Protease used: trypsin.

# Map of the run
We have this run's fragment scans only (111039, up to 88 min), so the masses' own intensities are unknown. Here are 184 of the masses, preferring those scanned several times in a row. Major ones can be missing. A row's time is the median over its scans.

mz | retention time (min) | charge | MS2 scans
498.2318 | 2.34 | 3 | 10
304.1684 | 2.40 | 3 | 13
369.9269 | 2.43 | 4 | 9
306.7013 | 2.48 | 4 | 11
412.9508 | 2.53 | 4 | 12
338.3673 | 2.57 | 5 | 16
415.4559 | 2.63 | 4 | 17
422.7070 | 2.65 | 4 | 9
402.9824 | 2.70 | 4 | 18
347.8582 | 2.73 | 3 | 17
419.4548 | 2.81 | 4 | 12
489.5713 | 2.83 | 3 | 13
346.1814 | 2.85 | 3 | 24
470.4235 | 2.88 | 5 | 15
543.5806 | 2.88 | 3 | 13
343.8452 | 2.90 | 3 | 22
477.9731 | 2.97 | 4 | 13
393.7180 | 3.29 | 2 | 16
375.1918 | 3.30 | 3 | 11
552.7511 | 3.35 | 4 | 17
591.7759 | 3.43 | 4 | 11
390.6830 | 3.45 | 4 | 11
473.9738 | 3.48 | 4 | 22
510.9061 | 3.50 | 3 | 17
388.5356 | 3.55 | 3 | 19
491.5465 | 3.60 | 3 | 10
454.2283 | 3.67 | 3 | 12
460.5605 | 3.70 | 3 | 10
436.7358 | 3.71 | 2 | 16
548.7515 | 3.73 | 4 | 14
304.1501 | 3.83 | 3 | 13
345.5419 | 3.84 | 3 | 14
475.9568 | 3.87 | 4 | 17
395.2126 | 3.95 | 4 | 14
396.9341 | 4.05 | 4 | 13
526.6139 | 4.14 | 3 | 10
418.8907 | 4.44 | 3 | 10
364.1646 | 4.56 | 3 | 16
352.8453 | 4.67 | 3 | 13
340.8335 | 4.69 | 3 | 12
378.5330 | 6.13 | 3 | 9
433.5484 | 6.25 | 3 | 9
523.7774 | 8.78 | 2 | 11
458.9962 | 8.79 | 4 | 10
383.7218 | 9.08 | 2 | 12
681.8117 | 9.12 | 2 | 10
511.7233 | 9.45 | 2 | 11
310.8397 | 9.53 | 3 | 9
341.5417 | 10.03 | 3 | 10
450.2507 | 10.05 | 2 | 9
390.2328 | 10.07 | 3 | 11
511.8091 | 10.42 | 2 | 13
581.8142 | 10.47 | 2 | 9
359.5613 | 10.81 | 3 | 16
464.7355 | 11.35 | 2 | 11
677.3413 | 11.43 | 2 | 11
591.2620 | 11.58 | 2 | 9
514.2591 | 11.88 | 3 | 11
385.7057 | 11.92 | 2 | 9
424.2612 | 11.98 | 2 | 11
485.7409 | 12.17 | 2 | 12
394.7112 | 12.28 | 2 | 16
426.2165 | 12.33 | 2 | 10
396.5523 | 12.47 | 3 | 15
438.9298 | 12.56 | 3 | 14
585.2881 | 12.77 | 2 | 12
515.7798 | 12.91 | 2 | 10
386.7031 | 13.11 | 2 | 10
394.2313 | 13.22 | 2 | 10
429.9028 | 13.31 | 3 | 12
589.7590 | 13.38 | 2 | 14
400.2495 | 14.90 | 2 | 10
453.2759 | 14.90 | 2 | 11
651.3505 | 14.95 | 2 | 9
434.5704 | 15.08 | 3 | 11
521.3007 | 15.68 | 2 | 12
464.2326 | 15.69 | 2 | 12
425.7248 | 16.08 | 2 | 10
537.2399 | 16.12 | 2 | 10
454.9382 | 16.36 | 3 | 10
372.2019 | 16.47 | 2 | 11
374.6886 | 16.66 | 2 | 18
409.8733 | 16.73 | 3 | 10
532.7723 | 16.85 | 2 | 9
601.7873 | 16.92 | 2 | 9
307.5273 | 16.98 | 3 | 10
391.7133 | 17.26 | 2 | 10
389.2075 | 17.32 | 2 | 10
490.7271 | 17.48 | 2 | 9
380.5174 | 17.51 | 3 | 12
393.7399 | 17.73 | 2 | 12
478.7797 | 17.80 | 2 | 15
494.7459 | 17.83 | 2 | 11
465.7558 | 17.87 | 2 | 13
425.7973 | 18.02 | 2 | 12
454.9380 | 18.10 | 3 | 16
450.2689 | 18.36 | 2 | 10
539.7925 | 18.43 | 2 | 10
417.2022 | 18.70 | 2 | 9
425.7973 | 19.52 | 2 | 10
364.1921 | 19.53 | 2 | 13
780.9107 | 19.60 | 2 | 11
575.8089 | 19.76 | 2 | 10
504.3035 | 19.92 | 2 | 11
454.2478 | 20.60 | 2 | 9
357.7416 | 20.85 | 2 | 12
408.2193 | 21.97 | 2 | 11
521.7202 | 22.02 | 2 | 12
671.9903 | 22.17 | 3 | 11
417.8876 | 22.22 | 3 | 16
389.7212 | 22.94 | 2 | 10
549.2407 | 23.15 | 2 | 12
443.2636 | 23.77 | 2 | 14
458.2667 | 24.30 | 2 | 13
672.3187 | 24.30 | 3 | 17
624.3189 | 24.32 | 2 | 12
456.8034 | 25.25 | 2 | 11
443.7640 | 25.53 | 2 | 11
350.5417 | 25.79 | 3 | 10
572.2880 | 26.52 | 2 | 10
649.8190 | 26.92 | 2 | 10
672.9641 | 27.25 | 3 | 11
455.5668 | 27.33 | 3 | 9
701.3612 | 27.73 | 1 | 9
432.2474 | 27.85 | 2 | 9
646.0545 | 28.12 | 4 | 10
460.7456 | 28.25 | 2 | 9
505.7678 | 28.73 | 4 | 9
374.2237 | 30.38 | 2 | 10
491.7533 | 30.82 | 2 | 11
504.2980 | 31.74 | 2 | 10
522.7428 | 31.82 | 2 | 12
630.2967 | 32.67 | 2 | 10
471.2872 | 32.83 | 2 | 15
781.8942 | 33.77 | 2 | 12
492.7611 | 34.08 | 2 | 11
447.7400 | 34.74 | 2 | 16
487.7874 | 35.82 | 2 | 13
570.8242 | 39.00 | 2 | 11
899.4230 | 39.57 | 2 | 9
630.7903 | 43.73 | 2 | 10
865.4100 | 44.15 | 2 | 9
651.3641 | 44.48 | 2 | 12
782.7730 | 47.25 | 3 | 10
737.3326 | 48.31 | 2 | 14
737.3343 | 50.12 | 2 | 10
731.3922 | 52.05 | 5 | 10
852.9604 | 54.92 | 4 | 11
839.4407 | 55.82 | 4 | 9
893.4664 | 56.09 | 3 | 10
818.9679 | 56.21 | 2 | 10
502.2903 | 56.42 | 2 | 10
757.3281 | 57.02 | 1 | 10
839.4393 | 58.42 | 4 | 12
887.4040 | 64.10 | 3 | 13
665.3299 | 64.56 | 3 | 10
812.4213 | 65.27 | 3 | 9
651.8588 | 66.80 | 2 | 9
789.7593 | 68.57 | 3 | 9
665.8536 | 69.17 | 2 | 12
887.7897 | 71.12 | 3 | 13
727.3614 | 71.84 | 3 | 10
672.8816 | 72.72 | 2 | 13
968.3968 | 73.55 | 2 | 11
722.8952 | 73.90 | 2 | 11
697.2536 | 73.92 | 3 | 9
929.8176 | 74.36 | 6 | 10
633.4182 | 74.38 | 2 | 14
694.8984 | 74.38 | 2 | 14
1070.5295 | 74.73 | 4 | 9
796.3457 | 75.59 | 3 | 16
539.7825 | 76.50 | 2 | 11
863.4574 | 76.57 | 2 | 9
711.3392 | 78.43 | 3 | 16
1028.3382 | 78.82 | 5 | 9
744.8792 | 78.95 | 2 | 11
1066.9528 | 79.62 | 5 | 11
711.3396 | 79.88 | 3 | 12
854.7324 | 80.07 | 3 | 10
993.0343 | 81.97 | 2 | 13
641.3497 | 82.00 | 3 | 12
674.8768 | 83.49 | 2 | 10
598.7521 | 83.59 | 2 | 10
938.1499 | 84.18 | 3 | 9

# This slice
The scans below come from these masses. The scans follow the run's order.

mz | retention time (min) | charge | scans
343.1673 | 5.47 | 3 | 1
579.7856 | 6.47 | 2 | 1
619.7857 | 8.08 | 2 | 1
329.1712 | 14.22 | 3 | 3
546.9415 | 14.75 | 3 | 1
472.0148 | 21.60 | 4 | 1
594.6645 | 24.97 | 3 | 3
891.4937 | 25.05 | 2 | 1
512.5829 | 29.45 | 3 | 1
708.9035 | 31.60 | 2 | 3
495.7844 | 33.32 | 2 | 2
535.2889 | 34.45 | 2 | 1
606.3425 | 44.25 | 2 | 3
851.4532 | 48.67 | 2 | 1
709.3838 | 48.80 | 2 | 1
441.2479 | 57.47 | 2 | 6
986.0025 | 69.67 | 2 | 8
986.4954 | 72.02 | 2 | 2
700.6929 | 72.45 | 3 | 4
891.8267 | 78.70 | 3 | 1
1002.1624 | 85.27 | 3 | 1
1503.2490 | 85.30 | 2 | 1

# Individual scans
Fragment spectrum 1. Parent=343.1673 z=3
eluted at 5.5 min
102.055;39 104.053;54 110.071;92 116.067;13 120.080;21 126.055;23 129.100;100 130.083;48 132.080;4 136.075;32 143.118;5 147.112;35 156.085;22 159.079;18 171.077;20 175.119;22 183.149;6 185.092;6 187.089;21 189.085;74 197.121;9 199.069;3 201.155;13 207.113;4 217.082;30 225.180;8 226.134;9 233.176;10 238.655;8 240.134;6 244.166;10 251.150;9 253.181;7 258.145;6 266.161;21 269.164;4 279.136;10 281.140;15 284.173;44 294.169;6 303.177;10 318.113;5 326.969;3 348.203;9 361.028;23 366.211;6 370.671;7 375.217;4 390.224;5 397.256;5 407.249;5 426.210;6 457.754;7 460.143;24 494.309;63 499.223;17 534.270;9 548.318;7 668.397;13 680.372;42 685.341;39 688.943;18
Fragment assignments:
y1 147.11
y2 284.17
y3 397.26
y4 494.31
y6 680.37
b2 217.08
y2-H2O 266.16
y5-H2O++ 303.18
b2-H2O 199.07
a2 189.09
EMG internal 318.11
PIH internal 348.20
imm(E) 102.06
imm(M) 104.05
imm(H) 110.07
Rank 1: SEMGEPIHK
Posterior probability: 0.95

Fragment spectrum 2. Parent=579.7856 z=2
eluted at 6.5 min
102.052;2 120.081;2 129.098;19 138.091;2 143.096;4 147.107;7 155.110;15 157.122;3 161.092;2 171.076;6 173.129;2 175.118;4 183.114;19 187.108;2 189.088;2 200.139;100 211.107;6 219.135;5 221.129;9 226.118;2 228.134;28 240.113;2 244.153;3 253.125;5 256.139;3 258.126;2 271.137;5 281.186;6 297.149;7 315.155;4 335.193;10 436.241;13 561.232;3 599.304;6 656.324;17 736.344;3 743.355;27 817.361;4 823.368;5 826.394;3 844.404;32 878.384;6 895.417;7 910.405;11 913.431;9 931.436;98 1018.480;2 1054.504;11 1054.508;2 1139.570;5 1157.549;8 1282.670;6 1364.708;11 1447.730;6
Fragment assignments:
y3 335.19
y4 436.24
y5 599.30
y6 656.32
y7 743.36
y8 844.40
y9 931.44
b2 228.13
y8-H2O 826.39
y9-H2O 913.43
b2-NH3 211.11
a2 200.14
ST-CO internal 161.09
ST-H2O internal 171.08
ST internal 189.09
Rank 1: NLSTSGYTSTK
Posterior probability: 0.99

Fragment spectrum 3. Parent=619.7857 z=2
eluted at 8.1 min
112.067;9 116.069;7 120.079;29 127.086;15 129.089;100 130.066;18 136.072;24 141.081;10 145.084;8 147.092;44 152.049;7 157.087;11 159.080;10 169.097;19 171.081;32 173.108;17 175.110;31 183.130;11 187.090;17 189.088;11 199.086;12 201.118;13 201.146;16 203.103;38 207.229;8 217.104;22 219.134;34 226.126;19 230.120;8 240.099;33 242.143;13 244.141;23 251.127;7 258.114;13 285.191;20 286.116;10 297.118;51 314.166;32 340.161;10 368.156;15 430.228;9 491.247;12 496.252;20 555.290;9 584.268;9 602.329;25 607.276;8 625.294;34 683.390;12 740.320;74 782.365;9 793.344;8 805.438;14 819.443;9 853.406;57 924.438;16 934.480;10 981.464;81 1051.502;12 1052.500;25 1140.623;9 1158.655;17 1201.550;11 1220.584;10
Fragment assignments:
y4 496.25
y5 625.29
y6 740.32
y7 853.41
y8 924.44
y9 981.46
b2-H2O 240.10
b3-H2O 297.12
b4-H2O 368.16
Rank 1: EQGALDESAYR
Posterior probability: 0.99

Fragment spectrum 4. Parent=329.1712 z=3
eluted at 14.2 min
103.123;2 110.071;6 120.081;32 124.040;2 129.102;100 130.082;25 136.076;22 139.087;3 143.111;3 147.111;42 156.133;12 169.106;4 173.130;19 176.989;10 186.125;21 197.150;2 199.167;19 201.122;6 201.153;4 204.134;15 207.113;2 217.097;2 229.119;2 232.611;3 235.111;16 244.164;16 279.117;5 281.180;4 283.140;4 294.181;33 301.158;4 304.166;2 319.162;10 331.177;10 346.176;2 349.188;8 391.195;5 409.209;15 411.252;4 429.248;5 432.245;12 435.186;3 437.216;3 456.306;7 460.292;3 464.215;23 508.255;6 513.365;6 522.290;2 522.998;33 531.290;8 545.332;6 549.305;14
Fragment assignments:
y1 147.11
y2 294.18
y3++ 204.13
y4 522.29
b4 464.22
y1-H2O 129.10
imm(F) 120.08
Rank 1: TFNTDIFK
Posterior probability: 0.50
Other candidates: another sequence or form (0.50)

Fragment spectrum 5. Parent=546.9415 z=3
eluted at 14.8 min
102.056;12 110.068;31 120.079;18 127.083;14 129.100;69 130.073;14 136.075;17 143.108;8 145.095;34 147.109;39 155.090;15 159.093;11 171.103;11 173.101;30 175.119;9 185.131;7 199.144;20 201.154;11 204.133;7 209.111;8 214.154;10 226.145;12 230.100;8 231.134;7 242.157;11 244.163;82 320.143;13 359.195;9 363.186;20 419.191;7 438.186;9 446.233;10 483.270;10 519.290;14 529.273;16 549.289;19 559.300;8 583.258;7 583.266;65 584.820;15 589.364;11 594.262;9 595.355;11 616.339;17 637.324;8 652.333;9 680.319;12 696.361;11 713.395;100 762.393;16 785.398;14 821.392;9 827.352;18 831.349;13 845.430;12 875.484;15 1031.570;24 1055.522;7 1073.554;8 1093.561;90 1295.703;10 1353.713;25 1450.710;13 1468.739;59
Fragment assignments:
y2 204.13
y5 446.23
y7 616.34
y8 713.40
b5 583.27
b6 680.32
b7 827.35
y8-NH3 696.36
Rank 1: AHLM[+15.9949]NPM[+15.9949]VPGLGQGGK
Posterior probability: 0.90

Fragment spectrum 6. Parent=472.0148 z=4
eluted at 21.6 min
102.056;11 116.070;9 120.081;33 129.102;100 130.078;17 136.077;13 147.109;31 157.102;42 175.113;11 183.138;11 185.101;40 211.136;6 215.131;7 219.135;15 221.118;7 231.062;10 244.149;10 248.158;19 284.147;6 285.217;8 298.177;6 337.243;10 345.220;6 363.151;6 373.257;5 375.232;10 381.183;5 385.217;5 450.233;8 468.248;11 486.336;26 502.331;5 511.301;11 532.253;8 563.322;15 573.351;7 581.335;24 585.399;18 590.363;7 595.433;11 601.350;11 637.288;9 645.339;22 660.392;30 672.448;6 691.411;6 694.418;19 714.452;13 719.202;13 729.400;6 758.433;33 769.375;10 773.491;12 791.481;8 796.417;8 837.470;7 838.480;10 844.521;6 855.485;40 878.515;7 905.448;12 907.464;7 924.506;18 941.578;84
Fragment assignments:
y3 375.23
y5 590.36
y6 691.41
y7 838.48
y10-H2O++ 581.34
a1 102.06
imm(F) 120.08
Rank 1: EHNVKPDILFTSKLSR at M+1
Posterior probability: 0.50
Other candidates: another sequence or form (0.50)

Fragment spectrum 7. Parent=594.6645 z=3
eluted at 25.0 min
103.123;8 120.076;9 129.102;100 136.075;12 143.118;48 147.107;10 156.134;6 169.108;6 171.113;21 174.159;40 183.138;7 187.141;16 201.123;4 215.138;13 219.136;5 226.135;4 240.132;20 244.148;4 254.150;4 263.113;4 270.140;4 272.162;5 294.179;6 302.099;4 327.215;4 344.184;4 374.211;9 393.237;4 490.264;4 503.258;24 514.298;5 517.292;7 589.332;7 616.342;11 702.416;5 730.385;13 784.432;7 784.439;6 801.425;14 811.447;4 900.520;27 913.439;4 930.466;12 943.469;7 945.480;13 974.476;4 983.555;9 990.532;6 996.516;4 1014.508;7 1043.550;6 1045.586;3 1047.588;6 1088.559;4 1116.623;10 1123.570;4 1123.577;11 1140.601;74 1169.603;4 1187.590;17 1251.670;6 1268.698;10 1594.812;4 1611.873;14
Fragment assignments:
y4 503.26
y5 616.34
y6 730.39
y7 801.43
y8 930.47
y9 1043.55
y10 1140.60
y11 1268.70
y14 1611.87
b2 171.11
b3 272.16
y8-NH3 913.44
y10-NH3 1123.58
y11-NH3 1251.67
b3-H2O 254.15
a2 143.12
TLE internal 344.18
Rank 1: AVTLEKPIEANIEQAR
Posterior probability: 0.99

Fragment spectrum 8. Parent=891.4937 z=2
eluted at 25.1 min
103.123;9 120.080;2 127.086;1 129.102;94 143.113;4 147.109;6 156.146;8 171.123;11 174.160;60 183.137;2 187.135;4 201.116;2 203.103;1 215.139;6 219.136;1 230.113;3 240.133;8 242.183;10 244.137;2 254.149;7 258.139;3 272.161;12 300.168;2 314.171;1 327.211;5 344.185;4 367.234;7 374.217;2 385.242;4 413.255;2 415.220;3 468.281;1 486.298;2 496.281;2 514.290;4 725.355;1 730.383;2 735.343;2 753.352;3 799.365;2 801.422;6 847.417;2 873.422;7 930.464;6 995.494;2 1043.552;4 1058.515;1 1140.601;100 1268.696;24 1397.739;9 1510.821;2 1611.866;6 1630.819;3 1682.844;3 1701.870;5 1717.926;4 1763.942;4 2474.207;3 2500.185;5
Same neutral mass as scan 7, at another charge and at about the same time. Shared peaks include scan 7's b3, y6, y7, y8, y9, y10, y11 and y14.
Fragment assignments:
y3 374.22
y6 730.38
y7 801.42
y8 930.46
y9 1043.55
y10 1140.60
y11 1268.70
y12 1397.74
y13 1510.82
y14 1611.87
b3 272.16
b4 385.24
b5 514.29
b3-H2O 254.15
b4-H2O 367.23
b5-H2O 496.28
IEA internal 314.17
TLE internal 344.19
LEKP internal 468.28
Rank 1: AVTLEKPIEANIEQAR
Posterior probability: 0.99

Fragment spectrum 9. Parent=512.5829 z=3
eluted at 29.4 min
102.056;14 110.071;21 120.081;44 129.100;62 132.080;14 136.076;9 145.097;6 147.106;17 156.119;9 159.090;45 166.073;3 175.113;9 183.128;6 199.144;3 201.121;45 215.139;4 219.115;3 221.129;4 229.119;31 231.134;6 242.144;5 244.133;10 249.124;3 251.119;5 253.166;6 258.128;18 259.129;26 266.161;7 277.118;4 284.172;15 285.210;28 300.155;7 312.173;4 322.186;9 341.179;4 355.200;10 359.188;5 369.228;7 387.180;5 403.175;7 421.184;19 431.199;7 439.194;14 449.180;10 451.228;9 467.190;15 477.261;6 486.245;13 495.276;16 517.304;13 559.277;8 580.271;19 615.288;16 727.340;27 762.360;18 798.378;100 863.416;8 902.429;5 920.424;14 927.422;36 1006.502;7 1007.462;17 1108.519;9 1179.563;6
Fragment assignments:
y2 284.17
y4 486.25
y5 615.29
y6 762.36
y7 863.42
y8 920.42
y9 1007.46
y10 1108.52
y11 1179.56
b2 258.13
y2-H2O 266.16
y8-H2O 902.43
imm(E) 102.06
imm(H) 110.07
imm(F) 120.08
imm(W) 159.09
Rank 1: WAVATSGTFEMAHK
Posterior probability: 0.99

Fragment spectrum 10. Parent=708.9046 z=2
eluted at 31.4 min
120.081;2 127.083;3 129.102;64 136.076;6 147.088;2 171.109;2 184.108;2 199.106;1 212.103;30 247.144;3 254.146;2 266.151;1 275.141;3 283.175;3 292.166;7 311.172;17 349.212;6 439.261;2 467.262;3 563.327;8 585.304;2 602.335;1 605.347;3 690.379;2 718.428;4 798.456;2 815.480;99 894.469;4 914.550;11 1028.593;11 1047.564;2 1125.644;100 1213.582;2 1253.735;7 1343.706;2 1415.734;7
Fragment assignments:
y5 605.35
y6 718.43
y7 815.48
y8 914.55
y9 1028.59
y10 1125.64
y10++ 563.33
y11 1253.74
b2 292.17
b5 602.34
y7-NH3 798.46
b2-NH3 275.14
b5-NH3 585.30
PN-CO internal 184.11
PN internal 212.10
PNV internal 311.17
imm(Y) 136.08
Rank 1: YKPNVPIVMVTR
Posterior probability: 0.99

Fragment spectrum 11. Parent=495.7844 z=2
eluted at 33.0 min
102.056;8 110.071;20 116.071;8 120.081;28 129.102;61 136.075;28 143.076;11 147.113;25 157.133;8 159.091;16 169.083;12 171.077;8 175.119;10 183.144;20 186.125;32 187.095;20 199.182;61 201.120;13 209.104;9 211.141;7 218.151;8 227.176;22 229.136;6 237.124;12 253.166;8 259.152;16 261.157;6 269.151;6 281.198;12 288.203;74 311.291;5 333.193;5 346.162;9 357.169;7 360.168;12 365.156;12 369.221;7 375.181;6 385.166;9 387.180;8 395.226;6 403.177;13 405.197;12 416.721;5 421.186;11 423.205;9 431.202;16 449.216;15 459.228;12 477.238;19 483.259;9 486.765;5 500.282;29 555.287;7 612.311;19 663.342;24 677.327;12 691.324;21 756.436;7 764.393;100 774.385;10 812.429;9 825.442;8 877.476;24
Fragment assignments:
y1 175.12
y2 288.20
y4 500.28
y5 663.34
y6 764.39
y7 877.48
b2 227.18
y4-NH3 483.26
a2 199.18
imm(Y) 136.08
Rank 1: LLTYDPIR
Posterior probability: 0.95

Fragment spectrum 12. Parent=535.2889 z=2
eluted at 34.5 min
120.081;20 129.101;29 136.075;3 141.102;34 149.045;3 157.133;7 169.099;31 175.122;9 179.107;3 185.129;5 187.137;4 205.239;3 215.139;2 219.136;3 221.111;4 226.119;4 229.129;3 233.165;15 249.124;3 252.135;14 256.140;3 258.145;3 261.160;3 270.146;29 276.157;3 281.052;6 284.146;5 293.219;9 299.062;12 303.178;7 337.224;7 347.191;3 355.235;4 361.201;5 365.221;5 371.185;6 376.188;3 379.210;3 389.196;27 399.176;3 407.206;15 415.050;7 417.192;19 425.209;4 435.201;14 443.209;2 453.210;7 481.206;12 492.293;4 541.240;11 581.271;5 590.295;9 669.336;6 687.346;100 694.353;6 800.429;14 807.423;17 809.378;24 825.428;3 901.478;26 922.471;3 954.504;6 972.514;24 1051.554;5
Fragment assignments:
y2 276.16
y3 347.19
y5 590.30
y6 687.35
y7 800.43
y8 901.48
y9 972.51
b2 169.10
b3 270.15
y1-H2O 129.10
y2-H2O 258.15
y6-H2O 669.34
y9-H2O 954.50
b3-H2O 252.14
b4-H2O 365.22
a2 141.10
TL internal 215.14
PWGAE internal 541.24
Rank 1: PATLPWGAEK
Posterior probability: 0.99

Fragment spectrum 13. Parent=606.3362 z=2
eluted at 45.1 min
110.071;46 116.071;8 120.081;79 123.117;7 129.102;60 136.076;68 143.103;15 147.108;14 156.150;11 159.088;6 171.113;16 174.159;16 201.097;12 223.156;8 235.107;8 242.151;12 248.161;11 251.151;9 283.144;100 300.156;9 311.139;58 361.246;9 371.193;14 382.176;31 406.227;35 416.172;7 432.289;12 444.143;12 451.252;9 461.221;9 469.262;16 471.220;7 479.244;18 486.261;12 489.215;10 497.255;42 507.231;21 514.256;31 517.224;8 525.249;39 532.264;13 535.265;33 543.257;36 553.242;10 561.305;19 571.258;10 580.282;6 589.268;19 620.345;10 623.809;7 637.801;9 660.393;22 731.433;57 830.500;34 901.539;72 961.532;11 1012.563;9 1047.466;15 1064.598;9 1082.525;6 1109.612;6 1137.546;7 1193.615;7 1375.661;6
Fragment assignments:
y2 248.16
y3 361.25
y4 432.29
y6 660.39
y7 731.43
y8 830.50
y9 901.54
y10 1064.60
b2 311.14
b3 382.18
y1-H2O 129.10
a2 283.14
AV internal 171.11
YA internal 235.11
AVA internal 242.15
AVE internal 300.16
AVEA internal 371.19
imm(F) 120.08
imm(Y) 136.08
Rank 1: FYAVAVEALTK
Posterior probability: 0.99

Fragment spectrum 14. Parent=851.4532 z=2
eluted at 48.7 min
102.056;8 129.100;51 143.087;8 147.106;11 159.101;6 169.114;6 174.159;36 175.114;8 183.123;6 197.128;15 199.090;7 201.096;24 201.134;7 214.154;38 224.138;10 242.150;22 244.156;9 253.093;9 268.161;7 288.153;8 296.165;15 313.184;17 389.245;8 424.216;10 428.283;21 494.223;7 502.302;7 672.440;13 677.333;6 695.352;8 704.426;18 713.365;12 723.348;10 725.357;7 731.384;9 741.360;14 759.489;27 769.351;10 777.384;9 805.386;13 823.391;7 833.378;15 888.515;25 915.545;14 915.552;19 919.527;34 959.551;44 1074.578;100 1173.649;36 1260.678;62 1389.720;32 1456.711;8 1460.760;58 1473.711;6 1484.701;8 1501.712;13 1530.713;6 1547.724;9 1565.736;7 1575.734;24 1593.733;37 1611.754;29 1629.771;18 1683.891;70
Fragment assignments:
y6 672.44
y8 888.52
y9 959.55
y10 1074.58
y11 1173.65
y12 1260.68
y13 1389.72
y14 1460.76
b2 242.15
b3 313.18
b2-H2O 224.14
b4-H2O 424.22
a2 214.15
imm(E) 102.06
Rank 1: QLAESVDAESGLLTLR
Posterior probability: 0.99

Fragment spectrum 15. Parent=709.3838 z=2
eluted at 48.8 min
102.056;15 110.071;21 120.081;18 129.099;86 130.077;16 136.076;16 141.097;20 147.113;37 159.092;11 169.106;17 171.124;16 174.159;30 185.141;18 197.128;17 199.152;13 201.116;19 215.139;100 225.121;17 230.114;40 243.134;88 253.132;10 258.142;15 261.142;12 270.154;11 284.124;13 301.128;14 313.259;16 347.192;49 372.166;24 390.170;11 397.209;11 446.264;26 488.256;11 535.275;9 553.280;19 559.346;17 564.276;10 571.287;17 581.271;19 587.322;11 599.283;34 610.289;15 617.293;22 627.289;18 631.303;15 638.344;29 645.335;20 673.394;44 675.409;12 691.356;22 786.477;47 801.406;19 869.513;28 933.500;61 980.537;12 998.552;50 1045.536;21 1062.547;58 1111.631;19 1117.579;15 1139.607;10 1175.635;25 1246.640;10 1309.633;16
Fragment assignments:
y1 147.11
y3 347.19
y4 446.26
y5 559.35
y6 673.39
y7 786.48
y8 933.50
y9 1062.55
y10 1175.64
b2 243.13
y2-H2O 258.14
y8-CH4SO 869.51
y9-CH4SO 998.55
y9-NH3 1045.54
y10-CH4SO 1111.63
b2-H2O 225.12
a1 102.06
a2 215.14
IEM[+15.9949] internal 390.17
M[+15.9949]LNL internal 488.26
Rank 1: ELIEM[+15.9949]LNLVAEK
Posterior probability: 0.90
Other candidates: EIIEM[+15.9949]LNLVAEK (0.05)

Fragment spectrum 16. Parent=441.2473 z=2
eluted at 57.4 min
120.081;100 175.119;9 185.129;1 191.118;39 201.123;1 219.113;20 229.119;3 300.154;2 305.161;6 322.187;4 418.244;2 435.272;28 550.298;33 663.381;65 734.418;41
Fragment assignments:
y1 175.12
y2 322.19
y3 435.27
y4 550.30
y5 663.38
y6 734.42
b2 219.11
y2-NH3 305.16
y3-NH3 418.24
a2 191.12
AL internal 185.13
LD-CO internal 201.12
LD internal 229.12
ALD internal 300.15
imm(F) 120.08
Rank 1: FALDLFR
Posterior probability: 0.99

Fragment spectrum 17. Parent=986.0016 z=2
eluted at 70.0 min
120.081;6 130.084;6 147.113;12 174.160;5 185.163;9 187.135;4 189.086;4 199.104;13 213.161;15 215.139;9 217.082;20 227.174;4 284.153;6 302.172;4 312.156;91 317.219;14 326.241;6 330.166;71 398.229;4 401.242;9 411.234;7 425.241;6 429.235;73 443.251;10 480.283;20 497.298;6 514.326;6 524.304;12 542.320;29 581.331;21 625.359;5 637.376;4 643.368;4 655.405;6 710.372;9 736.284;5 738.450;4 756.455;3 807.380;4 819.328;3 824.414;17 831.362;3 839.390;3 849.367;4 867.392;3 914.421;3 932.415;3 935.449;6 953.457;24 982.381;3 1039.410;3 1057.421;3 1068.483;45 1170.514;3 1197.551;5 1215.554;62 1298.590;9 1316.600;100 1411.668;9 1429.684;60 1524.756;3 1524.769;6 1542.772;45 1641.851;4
Fragment assignments:
y1 147.11
y3 317.22
y4 480.28
y5 581.33
y6 710.37
y7 824.41
y8 953.46
y9 1068.48
y10 1215.55
y11 1316.60
y12 1429.68
y13 1542.77
y14 1641.85
b2 217.08
b3 330.17
b4 429.24
b5 542.32
b6 655.41
b7 756.46
y1-NH3 130.08
y8-H2O 935.45
y10-H2O 1197.55
y11-H2O 1298.59
y12-H2O 1411.67
y13-H2O 1524.76
b3-H2O 312.16
b5-H2O 524.30
a2 189.09
a3 302.17
a4 401.24
a5 514.33
LV internal 213.16
TL internal 215.14
LL internal 227.17
imm(F) 120.08
Rank 1: DTLVLLTFDENETYGIK
Posterior probability: 0.99

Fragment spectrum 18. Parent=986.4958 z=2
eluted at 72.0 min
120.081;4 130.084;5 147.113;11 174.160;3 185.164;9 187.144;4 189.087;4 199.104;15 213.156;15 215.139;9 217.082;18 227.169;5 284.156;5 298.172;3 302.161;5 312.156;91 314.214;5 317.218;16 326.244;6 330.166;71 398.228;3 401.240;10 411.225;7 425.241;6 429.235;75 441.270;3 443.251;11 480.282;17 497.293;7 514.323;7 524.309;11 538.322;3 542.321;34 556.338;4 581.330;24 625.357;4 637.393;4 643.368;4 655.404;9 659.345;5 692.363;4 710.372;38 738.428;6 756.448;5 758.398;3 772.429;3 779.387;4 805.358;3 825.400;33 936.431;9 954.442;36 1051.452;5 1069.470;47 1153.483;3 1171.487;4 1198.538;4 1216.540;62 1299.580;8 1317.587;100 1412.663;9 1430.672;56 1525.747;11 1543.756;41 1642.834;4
Against scan 17, this peptide measures about 0.99 Da heavier. Shared peaks include scan 17's b5, b6, b7, y1, y3, y4, y5 and y6. Moved by the same mass: scan 17's y7 to 825.40, y8 to 954.44, y9 to 1069.47, y10 to 1216.54, y11 to 1317.59.
Fragment assignments:
y1 147.11
y3 317.22
y4 480.28
y5 581.33
y6 710.37
y7 825.40
y8 954.44
y9 1069.47
y10 1216.54
y11 1317.59
y12 1430.67
y13 1543.76
y14 1642.83
b2 217.08
b3 330.17
b4 429.24
b5 542.32
b6 655.40
b7 756.45
y1-NH3 130.08
y6-H2O 692.36
y8-H2O 936.43
y9-H2O 1051.45
y10-H2O 1198.54
y11-H2O 1299.58
y12-H2O 1412.66
y13-H2O 1525.75
b3-H2O 312.16
b4-H2O 411.23
b5-H2O 524.31
b6-H2O 637.39
a2 189.09
a4 401.24
a5 514.32
TL-CO internal 187.14
TL internal 215.14
LVL internal 326.24
imm(F) 120.08
Rank 1: DTLVLLTFDEN[+0.9840]ETYGIK
Posterior probability: 0.99

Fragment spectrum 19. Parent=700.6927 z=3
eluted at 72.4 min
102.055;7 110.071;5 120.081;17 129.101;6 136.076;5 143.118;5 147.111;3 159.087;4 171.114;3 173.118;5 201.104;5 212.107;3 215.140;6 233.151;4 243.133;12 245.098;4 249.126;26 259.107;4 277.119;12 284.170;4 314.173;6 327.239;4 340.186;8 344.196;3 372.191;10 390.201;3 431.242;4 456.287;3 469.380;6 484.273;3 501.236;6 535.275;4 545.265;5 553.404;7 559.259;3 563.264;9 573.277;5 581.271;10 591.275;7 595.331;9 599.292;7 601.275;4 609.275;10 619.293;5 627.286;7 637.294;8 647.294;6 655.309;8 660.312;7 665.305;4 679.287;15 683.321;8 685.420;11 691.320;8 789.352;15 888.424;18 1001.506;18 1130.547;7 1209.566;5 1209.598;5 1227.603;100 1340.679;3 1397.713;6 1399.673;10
Fragment assignments:
y1 147.11
y2 284.17
y3 431.24
y5 660.31
y6 789.35
y7 888.42
y8 1001.51
y9 1130.55
y10 1227.60
y11 1340.68
y12 1397.71
b2 277.12
b3 390.20
y1-H2O 129.10
y10-H2O 1209.60
b2-H2O 259.11
b3-H2O 372.19
b4-H2O 501.24
a1 102.06
a2 249.13
IG-CO internal 143.12
IG internal 171.11
LE-CO internal 215.14
LE internal 243.13
LEA internal 314.17
LPE internal 340.19
imm(H) 110.07
imm(F) 120.08
Rank 1: EFLEAIGLPELVENDFHK
Posterior probability: 0.99

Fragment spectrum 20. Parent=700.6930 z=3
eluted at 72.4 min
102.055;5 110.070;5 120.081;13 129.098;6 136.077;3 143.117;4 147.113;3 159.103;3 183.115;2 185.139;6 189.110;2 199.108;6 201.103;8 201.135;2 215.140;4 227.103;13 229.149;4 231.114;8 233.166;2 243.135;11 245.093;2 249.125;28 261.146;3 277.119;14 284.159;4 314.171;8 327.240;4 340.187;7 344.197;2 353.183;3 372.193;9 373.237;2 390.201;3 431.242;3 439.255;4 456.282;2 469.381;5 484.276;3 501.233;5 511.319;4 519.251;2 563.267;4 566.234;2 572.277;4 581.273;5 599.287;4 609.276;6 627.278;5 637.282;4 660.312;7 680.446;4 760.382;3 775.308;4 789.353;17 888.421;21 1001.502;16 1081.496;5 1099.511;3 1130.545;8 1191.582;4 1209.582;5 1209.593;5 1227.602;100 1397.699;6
Same precursor as scan 19 and at about the same time. The peaks in common include scan 19's y3, y5, y6, y7, y8, y9, y10 and y12.
Fragment assignments:
y1 147.11
y3 431.24
y5 660.31
y6 789.35
y7 888.42
y8 1001.50
y9 1130.55
y10 1227.60
y12 1397.70
b2 277.12
b3 390.20
b4 519.25
b7 760.38
y10-H2O 1209.59
b3-H2O 372.19
b4-H2O 501.23
b5-H2O 572.28
a1 102.06
a2 249.13
PE-CO internal 199.11
LE-CO internal 215.14
PE internal 227.10
LE internal 243.14
LEA internal 314.17
LPE internal 340.19
PELV internal 439.26
imm(H) 110.07
imm(F) 120.08
Rank 1: EFLEAIGLPELVENDFHK
Posterior probability: 0.99

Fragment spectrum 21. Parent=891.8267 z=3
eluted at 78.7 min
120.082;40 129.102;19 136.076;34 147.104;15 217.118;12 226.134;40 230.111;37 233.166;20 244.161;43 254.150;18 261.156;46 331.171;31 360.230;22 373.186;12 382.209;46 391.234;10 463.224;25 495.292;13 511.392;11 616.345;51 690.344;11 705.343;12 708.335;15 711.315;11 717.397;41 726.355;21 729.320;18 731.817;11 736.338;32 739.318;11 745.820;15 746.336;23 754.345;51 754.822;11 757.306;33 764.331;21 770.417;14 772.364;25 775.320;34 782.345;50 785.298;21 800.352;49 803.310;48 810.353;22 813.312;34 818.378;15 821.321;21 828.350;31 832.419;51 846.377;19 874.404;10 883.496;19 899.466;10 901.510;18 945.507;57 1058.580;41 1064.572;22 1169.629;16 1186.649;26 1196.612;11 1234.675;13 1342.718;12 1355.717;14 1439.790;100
Fragment assignments:
y3 391.23
y5 616.35
y6 717.40
y7 832.42
y8 945.51
y9 1058.58
y10 1186.65
y12 1342.72
y13 1439.79
b2 261.16
b3 360.23
b10 901.51
b11 1064.57
b13 1234.68
y1-H2O 129.10
y10-NH3 1169.63
b9-H2O 770.42
b10-H2O 883.50
a2 233.17
PGV internal 254.15
PQF internal 373.19
PGVQ internal 382.21
PGVQL internal 495.29
imm(F) 120.08
imm(Y) 136.08
Rank 1: FLVVGGAGSLYVAPGVQLIDTPQFPK
Posterior probability: 0.99

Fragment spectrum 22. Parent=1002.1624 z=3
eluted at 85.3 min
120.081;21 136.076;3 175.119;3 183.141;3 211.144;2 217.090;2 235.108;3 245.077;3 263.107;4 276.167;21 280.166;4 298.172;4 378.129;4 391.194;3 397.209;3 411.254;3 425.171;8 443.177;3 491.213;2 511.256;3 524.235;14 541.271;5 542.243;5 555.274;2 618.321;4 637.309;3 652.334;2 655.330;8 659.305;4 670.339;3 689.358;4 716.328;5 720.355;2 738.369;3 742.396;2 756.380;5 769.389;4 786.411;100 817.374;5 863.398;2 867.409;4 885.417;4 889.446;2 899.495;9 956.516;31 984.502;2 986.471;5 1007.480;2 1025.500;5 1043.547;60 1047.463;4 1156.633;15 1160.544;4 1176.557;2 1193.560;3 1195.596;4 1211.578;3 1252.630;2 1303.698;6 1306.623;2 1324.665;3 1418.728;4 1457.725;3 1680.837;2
Fragment assignments:
y1 175.12
y2 276.17
y3 391.19
y5 618.32
y6 689.36
y7 786.41
y8 899.50
y9 956.52
y10 1043.55
y11 1156.63
y12 1303.70
y13 1418.73
y15 1680.84
b2 245.08
b4 443.18
b5 542.24
b6 655.33
b7 756.38
b8 885.42
b9 986.47
b12 1211.58
b13 1324.67
y7-NH3 769.39
b4-H2O 425.17
b5-H2O 524.24
b7-H2O 738.37
b8-H2O 867.41
b12-H2O 1193.56
LP internal 211.14
DFD internal 378.13
PALD internal 397.21
LDFD internal 491.21
PALDFD internal 659.31
imm(F) 120.08
Rank 1: DEPTVLTETGPALDFDFISGLPANLDTR
Posterior probability: 0.99

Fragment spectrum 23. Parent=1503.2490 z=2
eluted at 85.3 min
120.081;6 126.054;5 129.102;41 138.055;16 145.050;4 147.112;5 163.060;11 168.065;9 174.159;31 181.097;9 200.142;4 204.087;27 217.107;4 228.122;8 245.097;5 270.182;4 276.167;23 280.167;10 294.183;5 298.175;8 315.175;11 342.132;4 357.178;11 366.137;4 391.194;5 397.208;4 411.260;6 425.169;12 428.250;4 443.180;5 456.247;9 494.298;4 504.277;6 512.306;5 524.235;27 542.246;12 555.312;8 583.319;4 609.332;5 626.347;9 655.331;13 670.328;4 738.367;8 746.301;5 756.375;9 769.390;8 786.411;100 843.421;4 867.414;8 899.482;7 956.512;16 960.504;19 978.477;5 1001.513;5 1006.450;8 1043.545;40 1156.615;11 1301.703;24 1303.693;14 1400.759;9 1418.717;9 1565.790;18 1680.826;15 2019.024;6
Fragment assignments:
y2 276.17
y3 391.19
y4 504.28
y7 786.41
y8 899.48
y9 956.51
y10 1043.55
y11 1156.62
y12 1303.69
y13 1418.72
y14 1565.79
y15 1680.83
y19 2019.02
b3 342.13
b4 443.18
b5 542.25
b6 655.33
b7 756.38
y7-NH3 769.39
y19-NH3++ 1001.51
b4-H2O 425.17
b5-H2O 524.24
b7-H2O 738.37
b8-H2O 867.41
PTV-H2O internal 280.17
PTV internal 298.18
PALD internal 397.21
PTVL internal 411.26
PTVLT internal 512.31
imm(F) 120.08
Rank 1: DEPTVLTETGPALDFDFISGLPANLDTR at M+1
Posterior probability: 0.99

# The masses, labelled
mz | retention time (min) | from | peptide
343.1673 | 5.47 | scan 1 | SEMGEPIHK
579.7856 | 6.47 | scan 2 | NLSTSGYTSTK
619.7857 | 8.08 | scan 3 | EQGALDESAYR
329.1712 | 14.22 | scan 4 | TFNTDIFK (uncertain)
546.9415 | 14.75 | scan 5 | AHLM[+15.9949]NPM[+15.9949]VPGLGQGGK
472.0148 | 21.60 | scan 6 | EHNVKPDILFTSKLSR at M+1 (only a guess)
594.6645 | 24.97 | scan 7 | AVTLEKPIEANIEQAR
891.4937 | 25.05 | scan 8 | AVTLEKPIEANIEQAR
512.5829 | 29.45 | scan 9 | WAVATSGTFEMAHK
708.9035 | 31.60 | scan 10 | YKPNVPIVMVTR
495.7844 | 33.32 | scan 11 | LLTYDPIR
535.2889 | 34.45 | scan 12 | PATLPWGAEK
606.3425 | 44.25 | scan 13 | FYAVAVEALTK
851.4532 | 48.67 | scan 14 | QLAESVDAESGLLTLR
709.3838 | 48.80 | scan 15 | ELIEM[+15.9949]LNLVAEK
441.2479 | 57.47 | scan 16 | FALDLFR
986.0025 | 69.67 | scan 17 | DTLVLLTFDENETYGIK
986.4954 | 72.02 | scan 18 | DTLVLLTFDEN[+0.9840]ETYGIK
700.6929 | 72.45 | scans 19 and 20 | EFLEAIGLPELVENDFHK
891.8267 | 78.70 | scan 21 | FLVVGGAGSLYVAPGVQLIDTPQFPK
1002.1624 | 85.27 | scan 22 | DEPTVLTETGPALDFDFISGLPANLDTR
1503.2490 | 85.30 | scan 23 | DEPTVLTETGPALDFDFISGLPANLDTR at M+1